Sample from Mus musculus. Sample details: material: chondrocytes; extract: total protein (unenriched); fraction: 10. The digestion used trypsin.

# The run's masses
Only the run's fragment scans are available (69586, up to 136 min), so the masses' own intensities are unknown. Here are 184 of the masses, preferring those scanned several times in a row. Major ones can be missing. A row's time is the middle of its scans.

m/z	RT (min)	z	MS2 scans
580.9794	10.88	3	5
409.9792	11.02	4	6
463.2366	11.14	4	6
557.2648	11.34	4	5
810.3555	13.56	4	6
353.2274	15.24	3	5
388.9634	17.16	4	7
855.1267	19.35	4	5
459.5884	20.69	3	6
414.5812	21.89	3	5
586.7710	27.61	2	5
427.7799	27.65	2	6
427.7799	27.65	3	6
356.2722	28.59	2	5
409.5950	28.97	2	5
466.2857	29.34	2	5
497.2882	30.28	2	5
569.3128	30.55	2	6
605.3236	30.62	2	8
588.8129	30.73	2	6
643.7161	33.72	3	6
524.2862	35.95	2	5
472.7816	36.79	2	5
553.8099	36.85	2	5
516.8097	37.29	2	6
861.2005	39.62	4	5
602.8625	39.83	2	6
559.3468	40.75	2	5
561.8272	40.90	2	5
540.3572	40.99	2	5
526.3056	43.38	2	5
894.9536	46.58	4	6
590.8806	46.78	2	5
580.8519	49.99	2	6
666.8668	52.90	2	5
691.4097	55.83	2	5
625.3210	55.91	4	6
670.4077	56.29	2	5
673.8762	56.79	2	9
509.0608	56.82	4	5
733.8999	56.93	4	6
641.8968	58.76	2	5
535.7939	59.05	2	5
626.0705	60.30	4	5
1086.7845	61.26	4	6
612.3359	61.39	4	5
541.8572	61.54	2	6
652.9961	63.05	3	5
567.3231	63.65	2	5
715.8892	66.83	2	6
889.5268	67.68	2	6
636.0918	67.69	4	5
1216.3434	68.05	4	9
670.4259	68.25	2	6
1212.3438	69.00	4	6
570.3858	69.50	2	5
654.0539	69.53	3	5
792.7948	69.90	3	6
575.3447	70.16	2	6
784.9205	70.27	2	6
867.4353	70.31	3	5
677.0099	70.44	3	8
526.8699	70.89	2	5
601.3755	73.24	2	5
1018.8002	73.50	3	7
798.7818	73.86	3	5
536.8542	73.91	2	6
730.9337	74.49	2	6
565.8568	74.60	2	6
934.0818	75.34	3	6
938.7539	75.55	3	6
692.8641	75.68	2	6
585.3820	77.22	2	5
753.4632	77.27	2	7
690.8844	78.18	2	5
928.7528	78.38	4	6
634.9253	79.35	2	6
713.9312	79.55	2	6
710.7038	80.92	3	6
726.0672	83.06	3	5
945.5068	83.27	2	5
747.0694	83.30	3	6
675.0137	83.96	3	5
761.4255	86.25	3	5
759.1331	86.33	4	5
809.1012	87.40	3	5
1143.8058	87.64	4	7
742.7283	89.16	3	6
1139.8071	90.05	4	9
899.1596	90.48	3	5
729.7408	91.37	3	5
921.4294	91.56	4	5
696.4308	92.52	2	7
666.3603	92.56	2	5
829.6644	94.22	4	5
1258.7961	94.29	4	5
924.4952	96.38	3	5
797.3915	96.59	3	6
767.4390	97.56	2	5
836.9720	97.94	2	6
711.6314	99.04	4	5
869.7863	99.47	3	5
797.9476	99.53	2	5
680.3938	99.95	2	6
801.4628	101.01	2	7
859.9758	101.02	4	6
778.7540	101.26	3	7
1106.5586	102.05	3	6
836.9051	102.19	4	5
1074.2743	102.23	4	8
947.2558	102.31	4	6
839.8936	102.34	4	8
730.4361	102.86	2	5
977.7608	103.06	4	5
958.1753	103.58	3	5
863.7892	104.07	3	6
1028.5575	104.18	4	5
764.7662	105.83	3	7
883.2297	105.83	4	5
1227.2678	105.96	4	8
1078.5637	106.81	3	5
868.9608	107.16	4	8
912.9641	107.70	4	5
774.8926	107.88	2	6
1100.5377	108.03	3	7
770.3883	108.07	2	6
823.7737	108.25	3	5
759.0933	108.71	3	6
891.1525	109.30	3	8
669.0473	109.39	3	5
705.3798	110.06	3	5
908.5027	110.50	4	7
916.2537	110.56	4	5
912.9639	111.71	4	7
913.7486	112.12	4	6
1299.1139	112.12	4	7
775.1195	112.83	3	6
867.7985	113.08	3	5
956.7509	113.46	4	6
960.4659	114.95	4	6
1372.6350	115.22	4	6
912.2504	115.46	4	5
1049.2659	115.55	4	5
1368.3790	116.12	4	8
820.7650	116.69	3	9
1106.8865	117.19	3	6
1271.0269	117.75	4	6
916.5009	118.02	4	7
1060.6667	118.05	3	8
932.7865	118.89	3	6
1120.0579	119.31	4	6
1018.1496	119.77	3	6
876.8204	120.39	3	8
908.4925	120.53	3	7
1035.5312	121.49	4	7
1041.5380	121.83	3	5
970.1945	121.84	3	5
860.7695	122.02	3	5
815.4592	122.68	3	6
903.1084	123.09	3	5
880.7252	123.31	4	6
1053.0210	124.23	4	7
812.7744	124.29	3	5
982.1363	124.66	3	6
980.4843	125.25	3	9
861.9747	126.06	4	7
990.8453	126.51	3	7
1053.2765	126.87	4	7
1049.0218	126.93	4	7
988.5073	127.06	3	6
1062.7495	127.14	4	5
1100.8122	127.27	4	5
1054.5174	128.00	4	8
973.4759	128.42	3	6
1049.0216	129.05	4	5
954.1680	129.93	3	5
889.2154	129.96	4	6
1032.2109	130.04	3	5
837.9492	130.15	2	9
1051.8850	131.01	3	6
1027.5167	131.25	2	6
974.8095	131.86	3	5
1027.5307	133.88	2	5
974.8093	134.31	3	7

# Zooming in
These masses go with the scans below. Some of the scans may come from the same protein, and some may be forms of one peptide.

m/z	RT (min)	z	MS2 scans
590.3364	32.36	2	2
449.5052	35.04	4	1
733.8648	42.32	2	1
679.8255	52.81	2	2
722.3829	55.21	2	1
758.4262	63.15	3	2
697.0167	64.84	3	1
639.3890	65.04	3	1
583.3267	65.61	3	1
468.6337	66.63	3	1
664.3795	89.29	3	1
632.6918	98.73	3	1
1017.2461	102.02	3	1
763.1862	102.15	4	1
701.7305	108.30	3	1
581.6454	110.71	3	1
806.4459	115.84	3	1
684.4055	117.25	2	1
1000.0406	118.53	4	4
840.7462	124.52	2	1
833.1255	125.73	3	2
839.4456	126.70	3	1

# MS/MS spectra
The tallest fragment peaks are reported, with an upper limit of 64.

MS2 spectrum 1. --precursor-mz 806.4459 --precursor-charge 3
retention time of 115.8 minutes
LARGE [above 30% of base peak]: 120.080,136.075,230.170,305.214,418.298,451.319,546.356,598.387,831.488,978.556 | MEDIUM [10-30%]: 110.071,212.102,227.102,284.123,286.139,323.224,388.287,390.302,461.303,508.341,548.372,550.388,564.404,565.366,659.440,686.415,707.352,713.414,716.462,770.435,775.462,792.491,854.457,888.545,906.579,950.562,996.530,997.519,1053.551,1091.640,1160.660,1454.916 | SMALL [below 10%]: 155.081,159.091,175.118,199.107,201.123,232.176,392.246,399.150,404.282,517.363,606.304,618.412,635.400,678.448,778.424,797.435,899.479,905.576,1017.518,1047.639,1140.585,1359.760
Peak labels:
451.32,y1 +K(tmtpro)
598.39,y2 +F
713.41,y3 +D
770.44,y4 +G
899.48,y5 +E
996.53,y6 +P
1053.55,y7 +G
1140.59,y8 +S
418.30,b1 +(tmtpro)-L
546.36,b2 +Q
659.44,b3 +I
716.46,b4 +G
831.49,b5 +D
978.56,b6 +F
1091.64,b7 +I
1160.66,b8-H2O
390.30,a1
950.56,a6
155.08,int GP
199.11,int PE-CO
201.12,int IS
227.10,int PE
284.12,int GPE
286.14,int IGD
399.15,int PEGD
120.08,immonium F
305.21,whole tag
Rank 1: (tmtpro)-LQIGDFISVSGPEGDFK(tmtpro) (99%)

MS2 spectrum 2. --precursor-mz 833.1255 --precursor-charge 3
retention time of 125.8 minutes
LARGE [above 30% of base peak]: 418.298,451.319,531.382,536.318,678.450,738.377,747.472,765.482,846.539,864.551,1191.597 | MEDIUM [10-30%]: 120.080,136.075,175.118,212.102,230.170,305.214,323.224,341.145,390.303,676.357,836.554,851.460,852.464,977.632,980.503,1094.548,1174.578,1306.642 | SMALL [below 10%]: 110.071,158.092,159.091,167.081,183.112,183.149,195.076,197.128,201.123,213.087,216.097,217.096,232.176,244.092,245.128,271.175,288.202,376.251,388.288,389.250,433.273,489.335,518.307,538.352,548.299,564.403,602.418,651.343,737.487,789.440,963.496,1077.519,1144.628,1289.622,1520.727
Peak labels:
175.12,y1 +R
288.20,y2 +L
389.25,y3 +T
536.32,y4 +F
651.34,y5 +D
738.38,y6 +S
851.46,y7 +L
980.50,y8 +E
1094.55,y9 +N
1191.60,y10 +P
1520.73,y13 +SQN
418.30,b1 +(tmtpro)-L
531.38,b2 +I
678.45,b3 +F
765.48,b4 +S
864.55,b5 +V
977.63,b6 +I
158.09,y1-NH3
271.18,y2-NH3
518.31,y4-H2O
1077.52,y9-NH3
1174.58,y10-NH3
747.47,b4-H2O
846.54,b5-H2O
390.30,a1
737.49,a4
836.55,a5
183.11,int IS-H2O
201.12,int IS
212.10,int NP
216.10,int SQ
244.09,int NE
341.15,int PNE
120.08,immonium F
305.21,whole tag
Rank 1: (tmtpro)-LIFSVISQNPNELSDFTLR (99%)

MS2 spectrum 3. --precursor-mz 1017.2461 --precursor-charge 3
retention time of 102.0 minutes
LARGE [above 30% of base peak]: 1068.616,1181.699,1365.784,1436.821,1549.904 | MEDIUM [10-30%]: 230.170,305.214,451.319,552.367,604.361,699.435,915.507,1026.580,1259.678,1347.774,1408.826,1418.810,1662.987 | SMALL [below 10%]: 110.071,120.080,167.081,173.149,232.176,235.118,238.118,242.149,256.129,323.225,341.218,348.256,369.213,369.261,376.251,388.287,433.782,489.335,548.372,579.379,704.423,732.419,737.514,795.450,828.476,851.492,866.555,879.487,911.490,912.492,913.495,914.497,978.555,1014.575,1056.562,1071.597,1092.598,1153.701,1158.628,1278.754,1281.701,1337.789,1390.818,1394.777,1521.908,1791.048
Peak labels:
451.32,y1 +K(tmtpro)
552.37,y2 +T
699.44,y3 +F
828.48,y4 +E
915.51,y5 +S
1014.58,y6 +V
1071.60,y7 +G
1158.63,y8 +S
1259.68,y9 +T
737.51,b1 +(tmtpro)-K(tmtpro)
369.26,b1^2+
866.56,b2 +E
433.78,b2^2+
1068.62,b4 +SD
1181.70,b5 +L
1278.75,b6 +P
1365.78,b7 +S
1436.82,b8 +A
1549.90,b9 +I
1662.99,b10 +L
1791.05,b11 +Q
341.22,y3-H2O^2+
1347.77,b7-H2O
1418.81,b8-H2O
1153.70,a5
1337.79,a7
1408.83,a8
1521.91,a9
238.12,int PSA-H2O
242.15,int LQ
256.13,int PSA
369.21,int LPSA
120.08,immonium F
305.21,whole tag
Rank 1: (tmtpro)-K(tmtpro)ESDLPSAILQTSGVSEFTK(tmtpro) (99%)

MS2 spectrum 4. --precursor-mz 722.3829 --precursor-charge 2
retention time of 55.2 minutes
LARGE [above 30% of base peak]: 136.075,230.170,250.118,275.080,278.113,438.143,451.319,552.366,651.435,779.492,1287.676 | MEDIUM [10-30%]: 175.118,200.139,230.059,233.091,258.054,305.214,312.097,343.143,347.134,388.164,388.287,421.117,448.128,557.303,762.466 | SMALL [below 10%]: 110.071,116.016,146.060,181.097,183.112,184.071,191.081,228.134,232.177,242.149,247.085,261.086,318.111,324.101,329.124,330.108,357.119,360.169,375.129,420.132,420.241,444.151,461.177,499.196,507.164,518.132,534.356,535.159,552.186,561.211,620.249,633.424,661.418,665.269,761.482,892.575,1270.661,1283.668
Peak labels:
451.32,y1 +K(tmtpro)
552.37,y2 +T
651.44,y3 +V
779.49,y4 +Q
892.58,y5 +I
278.11,b2 +NY
438.14,b3 +C(cam)
552.19,b4 +N
665.27,b5 +I
534.36,y2-H2O
633.42,y3-H2O
761.48,y4-H2O
762.47,y4-NH3
261.09,b2-NH3
420.13,b3-H2O
421.12,b3-NH3
535.16,b4-NH3
250.12,a2
200.14,int NI-CO
228.13,int NI
242.15,int IQ
247.09,int C(cam)N-CO
275.08,int C(cam)N
324.10,int YC(cam)
388.16,int C(cam)NI
136.08,immonium Y
305.21,whole tag
Rank 1: NYC(cam)NIQVTK(tmtpro) (99%)

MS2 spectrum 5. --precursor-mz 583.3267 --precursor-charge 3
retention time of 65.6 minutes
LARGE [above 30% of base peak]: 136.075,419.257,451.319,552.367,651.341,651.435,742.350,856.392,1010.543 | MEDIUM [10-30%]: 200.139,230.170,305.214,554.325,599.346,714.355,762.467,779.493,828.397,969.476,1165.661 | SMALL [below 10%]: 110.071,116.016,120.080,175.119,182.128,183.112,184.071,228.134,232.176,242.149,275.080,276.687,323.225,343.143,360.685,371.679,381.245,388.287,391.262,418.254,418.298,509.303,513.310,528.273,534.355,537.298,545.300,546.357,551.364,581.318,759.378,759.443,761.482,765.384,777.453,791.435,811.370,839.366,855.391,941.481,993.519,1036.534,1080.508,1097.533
Compared with scan 4, the neutral mass is about 304.21 Da heavier. The peaks in common include scan 4's y1, y2, y3 and y4. Moved by the same mass: scan 4's b3 to 742.35, b4 to 856.39, b5 to 969.48.
Peak labels:
451.32,y1 +K(tmtpro)
552.37,y2 +T
276.69,y2^2+
651.44,y3 +V
779.49,y4 +Q
419.26,b1 +(tmtpro)-N
742.35,b3 +YC(cam)
856.39,b4 +N
969.48,b5 +I
1097.53,b6 +Q
534.36,y2-H2O
761.48,y4-H2O
762.47,y4-NH3
381.25,y4-H2O^2+
839.37,b4-NH3
1080.51,b6-NH3
391.26,a1
554.33,a2
714.36,a3
828.40,a4
941.48,a5
200.14,int NI-CO
228.13,int NI
242.15,int IQ
275.08,int C(cam)N
136.08,immonium Y
305.21,whole tag
Rank 1: (tmtpro)-NYC(cam)NIQVTK(tmtpro) (99%)

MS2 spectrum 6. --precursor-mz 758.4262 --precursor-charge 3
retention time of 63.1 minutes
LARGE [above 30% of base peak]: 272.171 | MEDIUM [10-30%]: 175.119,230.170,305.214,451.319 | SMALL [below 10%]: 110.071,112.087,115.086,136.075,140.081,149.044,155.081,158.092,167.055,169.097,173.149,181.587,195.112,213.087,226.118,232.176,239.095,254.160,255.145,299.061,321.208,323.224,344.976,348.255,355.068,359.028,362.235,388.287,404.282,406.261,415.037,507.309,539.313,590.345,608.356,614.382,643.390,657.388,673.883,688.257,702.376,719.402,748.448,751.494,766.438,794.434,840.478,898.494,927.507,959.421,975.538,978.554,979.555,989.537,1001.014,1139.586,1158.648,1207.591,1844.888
Peak labels:
451.32,y1 +K(tmtpro)
614.38,y2 +Y
840.48,y4 +PE
927.51,y5 +S
1139.59,y7 +PD
539.31,b2 +(tmtpro)-AY
702.38,b3 +Y
673.88,b6^2+ +K(tmtpro)PD
348.26,a1
136.08,immonium Y
305.21,whole tag
Rank 1: (tmtpro)-AYYK(tmtpro)PDSPEYK(tmtpro) (90%)

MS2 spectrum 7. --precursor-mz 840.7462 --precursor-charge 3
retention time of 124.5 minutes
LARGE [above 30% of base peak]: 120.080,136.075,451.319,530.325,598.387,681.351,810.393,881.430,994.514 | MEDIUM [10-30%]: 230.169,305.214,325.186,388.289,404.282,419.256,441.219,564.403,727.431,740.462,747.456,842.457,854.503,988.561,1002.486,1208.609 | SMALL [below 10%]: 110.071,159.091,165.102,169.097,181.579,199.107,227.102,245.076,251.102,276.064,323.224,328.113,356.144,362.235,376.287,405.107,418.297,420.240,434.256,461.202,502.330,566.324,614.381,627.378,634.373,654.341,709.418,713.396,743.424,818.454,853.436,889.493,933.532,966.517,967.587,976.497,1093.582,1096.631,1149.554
Peak labels:
451.32,y1 +K(tmtpro)
598.39,y2 +F
727.43,y3 +E
842.46,y4 +D
1002.49,y5 +C(cam)
1149.55,y6 +F
419.26,b1 +(tmtpro)-N
566.32,b2 +F
681.35,b3 +D
810.39,b4 +E
881.43,b5 +A
994.51,b6 +L
1093.58,b7 +V
1208.61,b8 +D
709.42,y3-H2O
976.50,b6-H2O
853.44,a5
966.52,a6
245.08,int DE
276.06,int C(cam)D
405.11,int C(cam)DE
120.08,immonium F
136.08,immonium Y
305.21,whole tag
Rank 1: (tmtpro)-NFDEALVDYFC(cam)DEFK(tmtpro) (99%)
Likely co-fragmented peptide: (tmtpro)-EISLWFQPEELVEYK(tmtpro) (3+, m/z 840.13): y2 614.38, b3 634.37, y3 743.42, b4 747.46, b5 933.53

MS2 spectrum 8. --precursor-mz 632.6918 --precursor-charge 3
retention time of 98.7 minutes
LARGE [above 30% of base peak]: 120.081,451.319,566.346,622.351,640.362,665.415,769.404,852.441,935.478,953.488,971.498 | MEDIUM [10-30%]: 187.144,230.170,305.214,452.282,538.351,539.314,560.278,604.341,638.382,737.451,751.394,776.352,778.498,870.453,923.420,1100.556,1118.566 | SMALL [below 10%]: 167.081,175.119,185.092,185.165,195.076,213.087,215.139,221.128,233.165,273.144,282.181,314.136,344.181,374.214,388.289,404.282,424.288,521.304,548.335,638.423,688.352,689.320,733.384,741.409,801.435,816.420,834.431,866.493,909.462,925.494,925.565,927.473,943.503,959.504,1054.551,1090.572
Peak labels:
451.32,y1 +K(tmtpro)
566.35,y2 +D
665.42,y3 +V
778.50,y4 +L
925.57,y5 +F
452.28,b1 +(tmtpro)-F
539.31,b2 +S
640.36,b3 +T
769.40,b4 +E
870.45,b5 +T
971.50,b6 +T
1118.57,b7 +F
548.34,y2-H2O
521.30,b2-H2O
622.35,b3-H2O
751.39,b4-H2O
852.44,b5-H2O
953.49,b6-H2O
1100.56,b7-H2O
424.29,a1
741.41,a4
943.50,a6
1090.57,a7
120.08,immonium F
305.21,whole tag
Rank 1: (tmtpro)-FSTETTFLVDK(tmtpro) (99%)

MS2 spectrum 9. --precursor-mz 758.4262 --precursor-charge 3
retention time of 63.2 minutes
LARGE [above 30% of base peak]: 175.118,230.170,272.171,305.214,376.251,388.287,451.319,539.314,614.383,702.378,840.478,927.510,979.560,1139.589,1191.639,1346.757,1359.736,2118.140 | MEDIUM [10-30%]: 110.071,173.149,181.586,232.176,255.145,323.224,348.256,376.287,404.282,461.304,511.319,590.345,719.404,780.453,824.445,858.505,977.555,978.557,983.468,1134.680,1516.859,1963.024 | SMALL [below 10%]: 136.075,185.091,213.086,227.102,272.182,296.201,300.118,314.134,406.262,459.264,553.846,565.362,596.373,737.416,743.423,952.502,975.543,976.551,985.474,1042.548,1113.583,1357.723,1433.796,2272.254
The same precursor as scan 6 and at about the same time. Shared peaks include that scan's b2, b3, y1, y2, y4, y5 and y7.
Peak labels:
451.32,y1 +K(tmtpro)
614.38,y2 +Y
743.42,y3 +E
840.48,y4 +P
927.51,y5 +S
1139.59,y7 +PD
376.25,b1 +(tmtpro)-A
539.31,b2 +Y
702.38,b3 +Y
1134.68,b4 +K(tmtpro)
1346.76,b6 +PD
1433.80,b7 +S
596.37,y2-H2O
348.26,a1
511.32,a2
300.12,int PDS
314.13,int SPE
136.08,immonium Y
305.21,whole tag
Rank 1: (tmtpro)-AYYK(tmtpro)PDSPEYK(tmtpro) (99%)
Likely co-fragmented peptide: (tmtpro)-VGEFSGANK(tmtpro) (2+, m/z 758.93): b2 461.30, y2 565.36, b3 590.35, b4 737.42, y5 780.45, b5 824.45, b7 952.50, y8 1113.58

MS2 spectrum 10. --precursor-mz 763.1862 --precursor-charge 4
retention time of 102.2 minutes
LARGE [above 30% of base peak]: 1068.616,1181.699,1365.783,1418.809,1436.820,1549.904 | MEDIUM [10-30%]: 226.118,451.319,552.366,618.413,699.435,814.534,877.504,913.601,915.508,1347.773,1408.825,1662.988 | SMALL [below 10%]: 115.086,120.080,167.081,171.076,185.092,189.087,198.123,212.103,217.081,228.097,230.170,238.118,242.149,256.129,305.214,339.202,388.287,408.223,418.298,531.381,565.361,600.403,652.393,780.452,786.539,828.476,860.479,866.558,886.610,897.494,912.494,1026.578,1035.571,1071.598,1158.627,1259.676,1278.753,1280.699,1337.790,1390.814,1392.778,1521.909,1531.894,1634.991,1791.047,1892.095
Same neutral mass as scan 3, in a different charge state and at about the same time. Recurring here: scan 3's y1, y2, y3, y4, y5, y7, y8 and y9.
Peak labels:
451.32,y1 +K(tmtpro)
552.37,y2 +T
699.44,y3 +F
828.48,y4 +E
915.51,y5 +S
1071.60,y7 +GV
1158.63,y8 +S
1259.68,y9 +T
866.56,b2 +(tmtpro)-K(tmtpro)E
1068.62,b4 +SD
1181.70,b5 +L
1278.75,b6 +P
1365.78,b7 +S
1436.82,b8 +A
1549.90,b9 +I
1662.99,b10 +L
1791.05,b11 +Q
1892.10,b12 +T
897.49,y5-H2O
1347.77,b7-H2O
1418.81,b8-H2O
1531.89,b9-H2O
1337.79,a7
1408.83,a8
1521.91,a9
1634.99,a10
167.08,int PS-H2O
171.08,int TS-H2O
185.09,int PS
189.09,int TS
217.08,int ES
238.12,int PSA-H2O
242.15,int LQ
256.13,int PSA
120.08,immonium F
305.21,whole tag
Rank 1: (tmtpro)-K(tmtpro)ESDLPSAILQTSGVSEFTK(tmtpro) (99%)
Likely co-fragmented peptide: (tmtpro)-LLSPVVPQISAPQSNK(tmtpro) (3+, m/z 762.79): b2 531.38, y2 565.36, b3 618.41, y3 652.39, y4 780.45, b5 814.53, y5 877.50, b6 913.60, y7 1035.57

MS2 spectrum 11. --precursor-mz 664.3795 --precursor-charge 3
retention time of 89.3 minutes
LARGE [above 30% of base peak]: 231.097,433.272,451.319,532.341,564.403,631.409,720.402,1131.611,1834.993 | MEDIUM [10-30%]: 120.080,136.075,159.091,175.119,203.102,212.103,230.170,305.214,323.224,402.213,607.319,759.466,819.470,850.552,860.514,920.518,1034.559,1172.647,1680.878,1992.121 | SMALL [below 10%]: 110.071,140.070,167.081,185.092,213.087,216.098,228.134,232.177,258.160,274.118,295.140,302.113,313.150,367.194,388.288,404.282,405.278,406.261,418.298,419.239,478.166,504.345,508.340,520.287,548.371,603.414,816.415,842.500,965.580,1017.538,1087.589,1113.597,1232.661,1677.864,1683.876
Peak labels:
175.12,y1 +R
419.24,y3 +PF
520.29,y4 +T
607.32,y5 +S
720.40,y6 +L
819.47,y7 +V
920.52,y8 +T
1034.56,y9 +N
1131.61,y10 +P
1232.66,y11 +T
433.27,b1 +(tmtpro)-Q
532.34,b2 +V
631.41,b3 +V
759.47,b4 +Q
860.51,b5 +T
1172.65,b8 +PNT
402.21,y3-NH3
1017.54,y9-NH3
1113.60,y10-H2O
842.50,b5-H2O
405.28,a1
504.35,a2
603.41,a3
212.10,int PN
216.10,int NT
228.13,int VQ
295.14,int TPN-H2O
313.15,int TPN
120.08,immonium F
305.21,whole tag
Rank 1: (tmtpro)-QVVQTPNTVLSTPFR (99%)

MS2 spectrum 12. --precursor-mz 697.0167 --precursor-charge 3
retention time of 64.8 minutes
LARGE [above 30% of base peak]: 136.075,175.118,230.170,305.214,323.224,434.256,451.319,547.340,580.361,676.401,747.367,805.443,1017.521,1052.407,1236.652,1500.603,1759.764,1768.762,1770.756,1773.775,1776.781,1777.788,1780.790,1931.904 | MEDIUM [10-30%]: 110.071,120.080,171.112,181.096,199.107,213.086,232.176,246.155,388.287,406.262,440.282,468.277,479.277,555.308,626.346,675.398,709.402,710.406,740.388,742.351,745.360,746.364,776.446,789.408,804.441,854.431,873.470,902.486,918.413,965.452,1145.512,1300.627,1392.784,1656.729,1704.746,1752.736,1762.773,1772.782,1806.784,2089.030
Peak labels:
451.32,y1 +K(tmtpro)
1017.52,y6
1300.63,y9 +PEG
479.28,b2 +(tmtpro)-SS
626.35,b3 +F
789.41,b4 +Y
2089.03,precursor
120.08,immonium F
136.08,immonium Y
305.21,whole tag
Rank 1: (tmtpro)-SSFYPEGDQETAK(tmtpro) and a sodium ion in place of a proton (+21.982 Da), position not fixed by the fragments (40%)

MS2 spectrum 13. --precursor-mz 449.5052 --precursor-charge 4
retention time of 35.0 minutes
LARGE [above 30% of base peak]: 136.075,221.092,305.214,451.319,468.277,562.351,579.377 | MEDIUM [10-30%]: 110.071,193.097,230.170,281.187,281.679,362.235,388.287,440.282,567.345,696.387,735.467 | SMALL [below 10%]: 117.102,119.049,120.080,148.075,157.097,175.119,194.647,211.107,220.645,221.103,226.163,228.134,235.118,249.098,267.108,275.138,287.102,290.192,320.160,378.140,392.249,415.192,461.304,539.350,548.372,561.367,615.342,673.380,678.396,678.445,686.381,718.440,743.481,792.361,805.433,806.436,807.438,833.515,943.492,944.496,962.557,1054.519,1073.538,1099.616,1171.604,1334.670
Peak labels:
451.32,y1 +K(tmtpro)
226.16,y1^2+
548.37,y2 +P
833.52,y4 +ER
962.56,y5 +E
1099.62,y6 +H
468.28,b1 +(tmtpro)-Y
567.35,b2 +V
696.39,b3 +E
440.28,a1
539.35,a2
249.10,int EH-H2O
267.11,int EH
415.19,int EER
110.07,immonium H
136.08,immonium Y
305.21,whole tag
Rank 1: (tmtpro)-YVEHEERPK(tmtpro) (99%)

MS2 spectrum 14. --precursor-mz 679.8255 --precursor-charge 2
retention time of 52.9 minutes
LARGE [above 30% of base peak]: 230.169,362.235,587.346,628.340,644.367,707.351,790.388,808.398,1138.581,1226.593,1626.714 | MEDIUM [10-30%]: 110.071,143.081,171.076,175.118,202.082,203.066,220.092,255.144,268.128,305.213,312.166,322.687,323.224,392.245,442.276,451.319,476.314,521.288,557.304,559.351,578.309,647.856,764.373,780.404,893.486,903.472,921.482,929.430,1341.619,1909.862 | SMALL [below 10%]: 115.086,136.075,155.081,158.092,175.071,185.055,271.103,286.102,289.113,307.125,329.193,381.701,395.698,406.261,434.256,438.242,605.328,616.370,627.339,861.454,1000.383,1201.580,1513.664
Peak labels:
220.09,y2 +SN
307.13,y3 +S
392.25,b1 +(tmtpro)-S
521.29,b2 +E
578.31,b3 +G
707.35,b4 +E
808.40,b5 +T
921.48,b6 +I
1226.59,b9 +MSS
202.08,y2-H2O
203.07,y2-NH3
289.11,y3-H2O
790.39,b5-H2O
903.47,b6-H2O
780.40,a5
893.49,a6
305.21,whole tag
Rank 1: (tmtpro)-SEGETIMSSN (99%)

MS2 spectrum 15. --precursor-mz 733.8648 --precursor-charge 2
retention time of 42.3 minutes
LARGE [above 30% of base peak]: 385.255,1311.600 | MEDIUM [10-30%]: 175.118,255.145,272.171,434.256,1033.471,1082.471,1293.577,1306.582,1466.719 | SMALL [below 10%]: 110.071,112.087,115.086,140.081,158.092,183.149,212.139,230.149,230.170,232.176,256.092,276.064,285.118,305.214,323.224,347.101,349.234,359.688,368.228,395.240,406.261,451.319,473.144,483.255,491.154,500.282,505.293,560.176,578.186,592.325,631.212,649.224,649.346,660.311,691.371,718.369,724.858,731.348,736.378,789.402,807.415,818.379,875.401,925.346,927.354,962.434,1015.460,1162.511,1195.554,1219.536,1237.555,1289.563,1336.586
Peak labels:
175.12,y1 +R
272.17,y2 +P
385.26,y3 +L
500.28,y4 +D
660.31,y5 +C(cam)
731.35,y6 +A
818.38,y7 +S
875.40,y8 +G
962.43,y9 +S
1033.47,y10 +A
434.26,b1 +(tmtpro)-E
505.29,b2 +A
592.33,b3 +S
649.35,b4 +G
736.38,b5 +S
807.42,b6 +A
1082.47,b8 +C(cam)D
1195.55,b9 +L
158.09,y1-NH3
255.15,y2-NH3
368.23,y3-NH3
483.26,y4-NH3
1015.46,y10-H2O
718.37,b5-H2O
789.40,b6-H2O
406.26,a1
724.86,precursor-H2O^2+
1466.72,precursor
276.06,int C(cam)D
347.10,int AC(cam)D
112.09,immonium R-NH3
305.21,whole tag
Rank 1: (tmtpro)-EASGSAC(cam)DLPR (99%)

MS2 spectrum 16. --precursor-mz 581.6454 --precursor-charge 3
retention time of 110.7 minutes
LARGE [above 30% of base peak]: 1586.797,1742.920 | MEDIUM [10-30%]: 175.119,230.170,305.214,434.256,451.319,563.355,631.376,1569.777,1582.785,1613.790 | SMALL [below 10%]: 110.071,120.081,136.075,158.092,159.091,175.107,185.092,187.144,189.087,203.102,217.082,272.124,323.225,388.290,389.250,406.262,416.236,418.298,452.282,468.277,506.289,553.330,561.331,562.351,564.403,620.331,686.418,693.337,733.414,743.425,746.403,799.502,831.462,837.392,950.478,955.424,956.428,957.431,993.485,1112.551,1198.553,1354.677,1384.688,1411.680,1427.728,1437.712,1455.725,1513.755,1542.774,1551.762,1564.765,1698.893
Peak labels:
175.12,y1 +R
389.25,y3 +TL
631.38,y5 +LE
746.40,y6 +D
506.29,b2 +(tmtpro)-NS
620.33,b3 +N
733.41,b4 +I
1112.55,b7 +LE(na)D
1354.68,b9 +LE
1455.73,b10 +T
158.09,y1-NH3
993.49,y8-NH3
1437.71,b10-H2O
1427.73,a10
1742.92,precursor
305.21,whole tag
Rank 1: (tmtpro)-NSNILEDLETLR + a sodium ion in place of a proton (+21.982 Da) (site open) (40%)

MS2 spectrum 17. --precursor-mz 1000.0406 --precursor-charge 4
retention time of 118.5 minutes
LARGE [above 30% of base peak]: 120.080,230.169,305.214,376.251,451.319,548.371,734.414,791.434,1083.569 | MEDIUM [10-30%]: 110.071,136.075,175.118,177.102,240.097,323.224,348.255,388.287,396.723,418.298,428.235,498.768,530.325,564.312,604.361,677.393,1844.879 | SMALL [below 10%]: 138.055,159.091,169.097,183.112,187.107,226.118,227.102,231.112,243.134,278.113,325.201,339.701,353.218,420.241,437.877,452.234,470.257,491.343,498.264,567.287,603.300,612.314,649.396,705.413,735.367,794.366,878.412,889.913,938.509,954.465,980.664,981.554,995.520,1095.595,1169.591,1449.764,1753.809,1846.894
Peak labels:
451.32,y1 +K(tmtpro)
548.37,y2 +P
980.66,y3 +K(tmtpro)
376.25,b1 +(tmtpro)-A
530.33,b3 +PG
677.39,b4 +F
734.41,b5 +G
791.43,b6 +G
938.51,b7 +F
995.52,b8 +G
1169.59,b10 +SS
348.26,a1
649.40,a4
169.10,int VS-H2O
187.11,int VS
243.13,int IE
120.08,immonium F
305.21,whole tag
Rank 1: (tmtpro)-APGFGGFGSSAVSGGSTAAMITETIIETDK(tmtpro)PK(tmtpro) (90%)

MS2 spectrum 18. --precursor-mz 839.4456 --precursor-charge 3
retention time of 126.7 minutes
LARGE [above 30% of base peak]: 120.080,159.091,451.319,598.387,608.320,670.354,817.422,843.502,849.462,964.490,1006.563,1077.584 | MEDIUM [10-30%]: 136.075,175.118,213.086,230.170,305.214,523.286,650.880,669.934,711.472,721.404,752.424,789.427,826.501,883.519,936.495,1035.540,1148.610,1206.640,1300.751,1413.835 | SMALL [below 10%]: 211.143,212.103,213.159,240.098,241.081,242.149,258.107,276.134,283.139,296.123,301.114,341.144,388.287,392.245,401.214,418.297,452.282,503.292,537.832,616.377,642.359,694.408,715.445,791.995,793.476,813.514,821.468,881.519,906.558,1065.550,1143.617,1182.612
Peak labels:
175.12,y1 +R
503.29,y4 +QTV
616.38,y5 +I
715.45,y6 +V
843.50,y8 +GA
1006.56,y9 +Y
1206.64,y11 +EA
608.32,b3 +(tmtpro)-TSD
721.40,b4 +I
849.46,b5 +Q
1035.54,b6 +W
1182.61,b7 +F
821.47,a5
120.08,immonium F
136.08,immonium Y
159.09,immonium W
305.21,whole tag
Rank 1: (tmtpro)-TSDIQWFQEAYGAVIQTVR (99%)

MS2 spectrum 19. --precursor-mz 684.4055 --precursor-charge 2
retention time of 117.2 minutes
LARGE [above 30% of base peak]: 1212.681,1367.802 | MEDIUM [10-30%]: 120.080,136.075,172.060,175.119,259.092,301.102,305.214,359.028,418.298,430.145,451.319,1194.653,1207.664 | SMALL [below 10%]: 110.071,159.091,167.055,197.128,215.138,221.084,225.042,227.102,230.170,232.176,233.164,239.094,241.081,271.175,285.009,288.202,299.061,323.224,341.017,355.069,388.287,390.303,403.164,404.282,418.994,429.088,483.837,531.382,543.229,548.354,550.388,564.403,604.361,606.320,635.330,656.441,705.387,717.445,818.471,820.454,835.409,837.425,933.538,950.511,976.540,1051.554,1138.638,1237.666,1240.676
Peak labels:
175.12,y1 +R
288.20,y2 +I
548.35,y4 +LF
837.43,y6 +C(cam)E
950.51,y7 +L
418.30,b1 +(tmtpro)-L
531.38,b2 +L
820.45,b4 +C(cam)E
933.54,b5 +L
271.18,y2-NH3
390.30,a1
1367.80,precursor
120.08,immonium F
305.21,whole tag
Rank 1: (tmtpro)-LLC(cam)ELFIR (99%)

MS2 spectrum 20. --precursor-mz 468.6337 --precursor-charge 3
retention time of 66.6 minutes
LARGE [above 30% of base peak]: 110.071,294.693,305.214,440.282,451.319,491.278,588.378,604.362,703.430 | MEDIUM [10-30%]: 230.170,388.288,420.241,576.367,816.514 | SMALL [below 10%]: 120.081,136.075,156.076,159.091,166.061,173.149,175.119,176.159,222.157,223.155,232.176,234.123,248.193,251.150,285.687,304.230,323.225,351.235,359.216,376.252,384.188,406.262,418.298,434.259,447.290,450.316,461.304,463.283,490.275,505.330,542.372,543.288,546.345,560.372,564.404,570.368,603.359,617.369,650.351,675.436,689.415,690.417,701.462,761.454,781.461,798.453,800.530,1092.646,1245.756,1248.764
Peak labels:
451.32,y1 +K(tmtpro)
588.38,y2 +H
294.69,y2^2+
701.46,y3 +L
351.24,y3^2+
800.53,y4 +V
420.24,b1 +(tmtpro)-D
491.28,b2 +A
604.36,b3 +L
703.43,b4 +V
816.51,b5 +L
570.37,y2-H2O
463.28,a2
576.37,a3
675.44,a4
223.16,int LH-CO
251.15,int LH
110.07,immonium H
305.21,whole tag
Rank 1: (tmtpro)-DALVLHK(tmtpro) (99%)

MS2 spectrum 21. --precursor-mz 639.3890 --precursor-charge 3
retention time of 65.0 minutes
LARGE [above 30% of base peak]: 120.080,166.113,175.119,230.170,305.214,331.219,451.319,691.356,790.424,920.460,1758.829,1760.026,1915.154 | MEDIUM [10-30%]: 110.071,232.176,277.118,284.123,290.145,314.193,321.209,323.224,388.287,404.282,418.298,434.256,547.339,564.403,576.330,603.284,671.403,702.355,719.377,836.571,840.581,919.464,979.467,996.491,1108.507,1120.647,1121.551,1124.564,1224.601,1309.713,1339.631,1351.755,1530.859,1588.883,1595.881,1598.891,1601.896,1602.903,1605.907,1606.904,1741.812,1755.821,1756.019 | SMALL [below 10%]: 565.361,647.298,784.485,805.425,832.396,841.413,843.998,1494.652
Peak labels:
451.32,y1 +K(tmtpro)
564.40,y2 +L
434.26,b1 +(tmtpro)-E
547.34,b2 +I
805.43,b4 +EE
920.46,b5 +D
305.21,whole tag
Rank 1: (tmtpro)-EIEEDK(tmtpro)LK(tmtpro) (90%)
Likely co-fragmented peptide: (tmtpro)-VGDDVEFEVSSDRR (3+, m/z 638.66): y1 175.12, y2 331.22, b3 576.33, b4 691.36, y6 719.38, b5 790.42, b6 919.46

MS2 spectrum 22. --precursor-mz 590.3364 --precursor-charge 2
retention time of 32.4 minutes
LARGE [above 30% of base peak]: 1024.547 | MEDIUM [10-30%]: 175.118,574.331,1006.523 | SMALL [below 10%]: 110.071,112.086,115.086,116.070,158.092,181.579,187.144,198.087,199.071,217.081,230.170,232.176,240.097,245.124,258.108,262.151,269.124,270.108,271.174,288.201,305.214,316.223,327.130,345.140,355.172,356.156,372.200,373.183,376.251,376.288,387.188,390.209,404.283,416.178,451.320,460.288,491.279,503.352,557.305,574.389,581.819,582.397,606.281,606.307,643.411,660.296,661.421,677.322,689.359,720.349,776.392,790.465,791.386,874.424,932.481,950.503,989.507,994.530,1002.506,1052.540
Peak labels:
175.12,y1 +R
262.15,y2 +S
390.21,y3 +Q
606.28,y5 +SE
677.32,y6 +A
776.39,y7 +V
404.28,b1 +(tmtpro)-V
503.35,b2 +V
574.39,b3 +A
661.42,b4 +S
790.47,b5 +E
158.09,y1-NH3
245.12,y2-NH3
372.20,y3-H2O
373.18,y3-NH3
660.30,y6-NH3
643.41,b4-H2O
376.29,a1
581.82,precursor-NH3^2+
327.13,int SEQ-H2O
345.14,int SEQ
387.19,int VASE
416.18,int ASEQ
112.09,immonium R-NH3
305.21,whole tag
Rank 1: (tmtpro)-VVASEQSR (99%)
Likely co-fragmented peptide: (tmtpro)-ADDNATIR (2+, m/z 590.32): y2 288.20, y4 460.29, b2 491.28, y5 574.33, b3 606.31, y6 689.36, b4 720.35, b5 791.39

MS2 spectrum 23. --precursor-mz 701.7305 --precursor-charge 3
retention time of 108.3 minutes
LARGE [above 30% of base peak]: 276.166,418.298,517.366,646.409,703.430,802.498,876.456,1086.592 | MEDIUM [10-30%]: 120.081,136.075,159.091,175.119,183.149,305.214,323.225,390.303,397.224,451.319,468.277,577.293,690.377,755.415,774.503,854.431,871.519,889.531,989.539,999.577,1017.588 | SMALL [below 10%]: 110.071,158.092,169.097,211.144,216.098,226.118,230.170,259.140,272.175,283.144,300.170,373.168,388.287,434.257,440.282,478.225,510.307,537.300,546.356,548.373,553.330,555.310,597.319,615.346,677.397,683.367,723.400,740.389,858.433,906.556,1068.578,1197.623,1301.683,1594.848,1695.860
Peak labels:
175.12,y1 +R
276.17,y2 +T
478.23,y4 +SD
577.29,y5 +V
690.38,y6 +L
876.46,y7 +W
989.54,y8 +I
1086.59,y9 +P
1301.68,y11 +SQ
418.30,b1 +(tmtpro)-I
517.37,b2 +V
646.41,b3 +E
703.43,b4 +G
802.50,b5 +V
889.53,b6 +S
1017.59,b7 +Q
158.09,y1-NH3
259.14,y2-NH3
1068.58,y9-H2O
1197.62,y10-NH3
871.52,b6-H2O
999.58,b7-H2O
390.30,a1
774.50,a5
183.15,int PI-CO
211.14,int PI
216.10,int SQ
226.12,int QP
272.18,int IW-CO
300.17,int IW
397.22,int PIW
510.31,int PIWL
159.09,immonium W
305.21,whole tag
Rank 1: (tmtpro)-IVEGVSQPIWLVSDTR (99%)

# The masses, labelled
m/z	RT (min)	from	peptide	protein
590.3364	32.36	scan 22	(tmtpro)-VVASEQSR	Pmvk
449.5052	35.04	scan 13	(tmtpro)-YVEHEERPK(tmtpro)	Hspa4l
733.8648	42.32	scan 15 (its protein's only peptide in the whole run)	(tmtpro)-EASGSAC(cam)DLPR	Ado (rests on one peptide)
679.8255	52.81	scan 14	(tmtpro)-SEGETIMSSN	Arcn1
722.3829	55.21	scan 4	NYC(cam)NIQVTK(tmtpro)	Arcn1
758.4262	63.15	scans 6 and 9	(tmtpro)-AYYK(tmtpro)PDSPEYK(tmtpro)	Pbrm1
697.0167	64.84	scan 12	(tmtpro)-SSFYPEGDQETAK(tmtpro) and a sodium ion in place of a proton (+21.982 Da), position not fixed by the fragments (only a guess)	Bclaf1, if the peptide is right
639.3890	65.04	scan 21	(tmtpro)-EIEEDK(tmtpro)LK(tmtpro)	Pbrm1
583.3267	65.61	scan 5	(tmtpro)-NYC(cam)NIQVTK(tmtpro)	Arcn1
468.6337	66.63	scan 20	(tmtpro)-DALVLHK(tmtpro)	Pbrm1
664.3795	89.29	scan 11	(tmtpro)-QVVQTPNTVLSTPFR	Cdc5l
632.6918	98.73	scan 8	(tmtpro)-FSTETTFLVDK(tmtpro)	Arcn1
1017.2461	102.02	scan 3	(tmtpro)-K(tmtpro)ESDLPSAILQTSGVSEFTK(tmtpro)	Cdc5l
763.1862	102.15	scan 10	(tmtpro)-K(tmtpro)ESDLPSAILQTSGVSEFTK(tmtpro)	Cdc5l
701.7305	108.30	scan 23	(tmtpro)-IVEGVSQPIWLVSDTR	Pmvk
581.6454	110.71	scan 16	(tmtpro)-NSNILEDLETLR with a sodium ion in place of a proton (+21.982 Da); the site is not settled (only a guess)	Arcn1, if the peptide is right
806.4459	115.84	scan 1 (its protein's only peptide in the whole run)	(tmtpro)-LQIGDFISVSGPEGDFK(tmtpro)	Cyb5r4 (rests on one peptide)
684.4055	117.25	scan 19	(tmtpro)-LLC(cam)ELFIR	Pbrm1
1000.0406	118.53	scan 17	(tmtpro)-APGFGGFGSSAVSGGSTAAMITETIIETDK(tmtpro)PK(tmtpro)	Arcn1
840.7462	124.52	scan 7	(tmtpro)-NFDEALVDYFC(cam)DEFK(tmtpro)	Hspa4l
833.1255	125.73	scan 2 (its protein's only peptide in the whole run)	(tmtpro)-LIFSVISQNPNELSDFTLR	Sh3bp4 (rests on one peptide)
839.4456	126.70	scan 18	(tmtpro)-TSDIQWFQEAYGAVIQTVR	Pmvk

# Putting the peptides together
- Scans 3, 10 and 11: 2 peptides of Cell division cycle 5-like protein (Cdc5l, Q6A068). These scans cover residues 271-290 and 400-414 of its 802 residues.
- Scans 4, 5, 8, 14 and 17: 4 peptides of Coatomer subunit delta (Arcn1, Q5XJY5). These scans cover residues 180-211, 244-253, 477-485 and 497-507 of its 511 residues. Scan 16 may belong here too.
- Scans 6, 9, 19, 20 and 21: 4 peptides of Protein polybromo-1 (Pbrm1, Q8BSQ9). These scans cover residues 67-74, 125-135, 748-754 and 913-920 of its 1634 residues.
- Scans 7 and 13: 2 peptides of Heat shock 70 kDa protein 4L (Hspa4l, P48722). These scans cover residues 235-249 and 692-700 of its 838 residues.
- Scans 18, 22 and 23: 3 peptides of Phosphomevalonate kinase (Pmvk, Q9D1G2). These scans cover residues 95-110 and 112-138 of its 192 residues.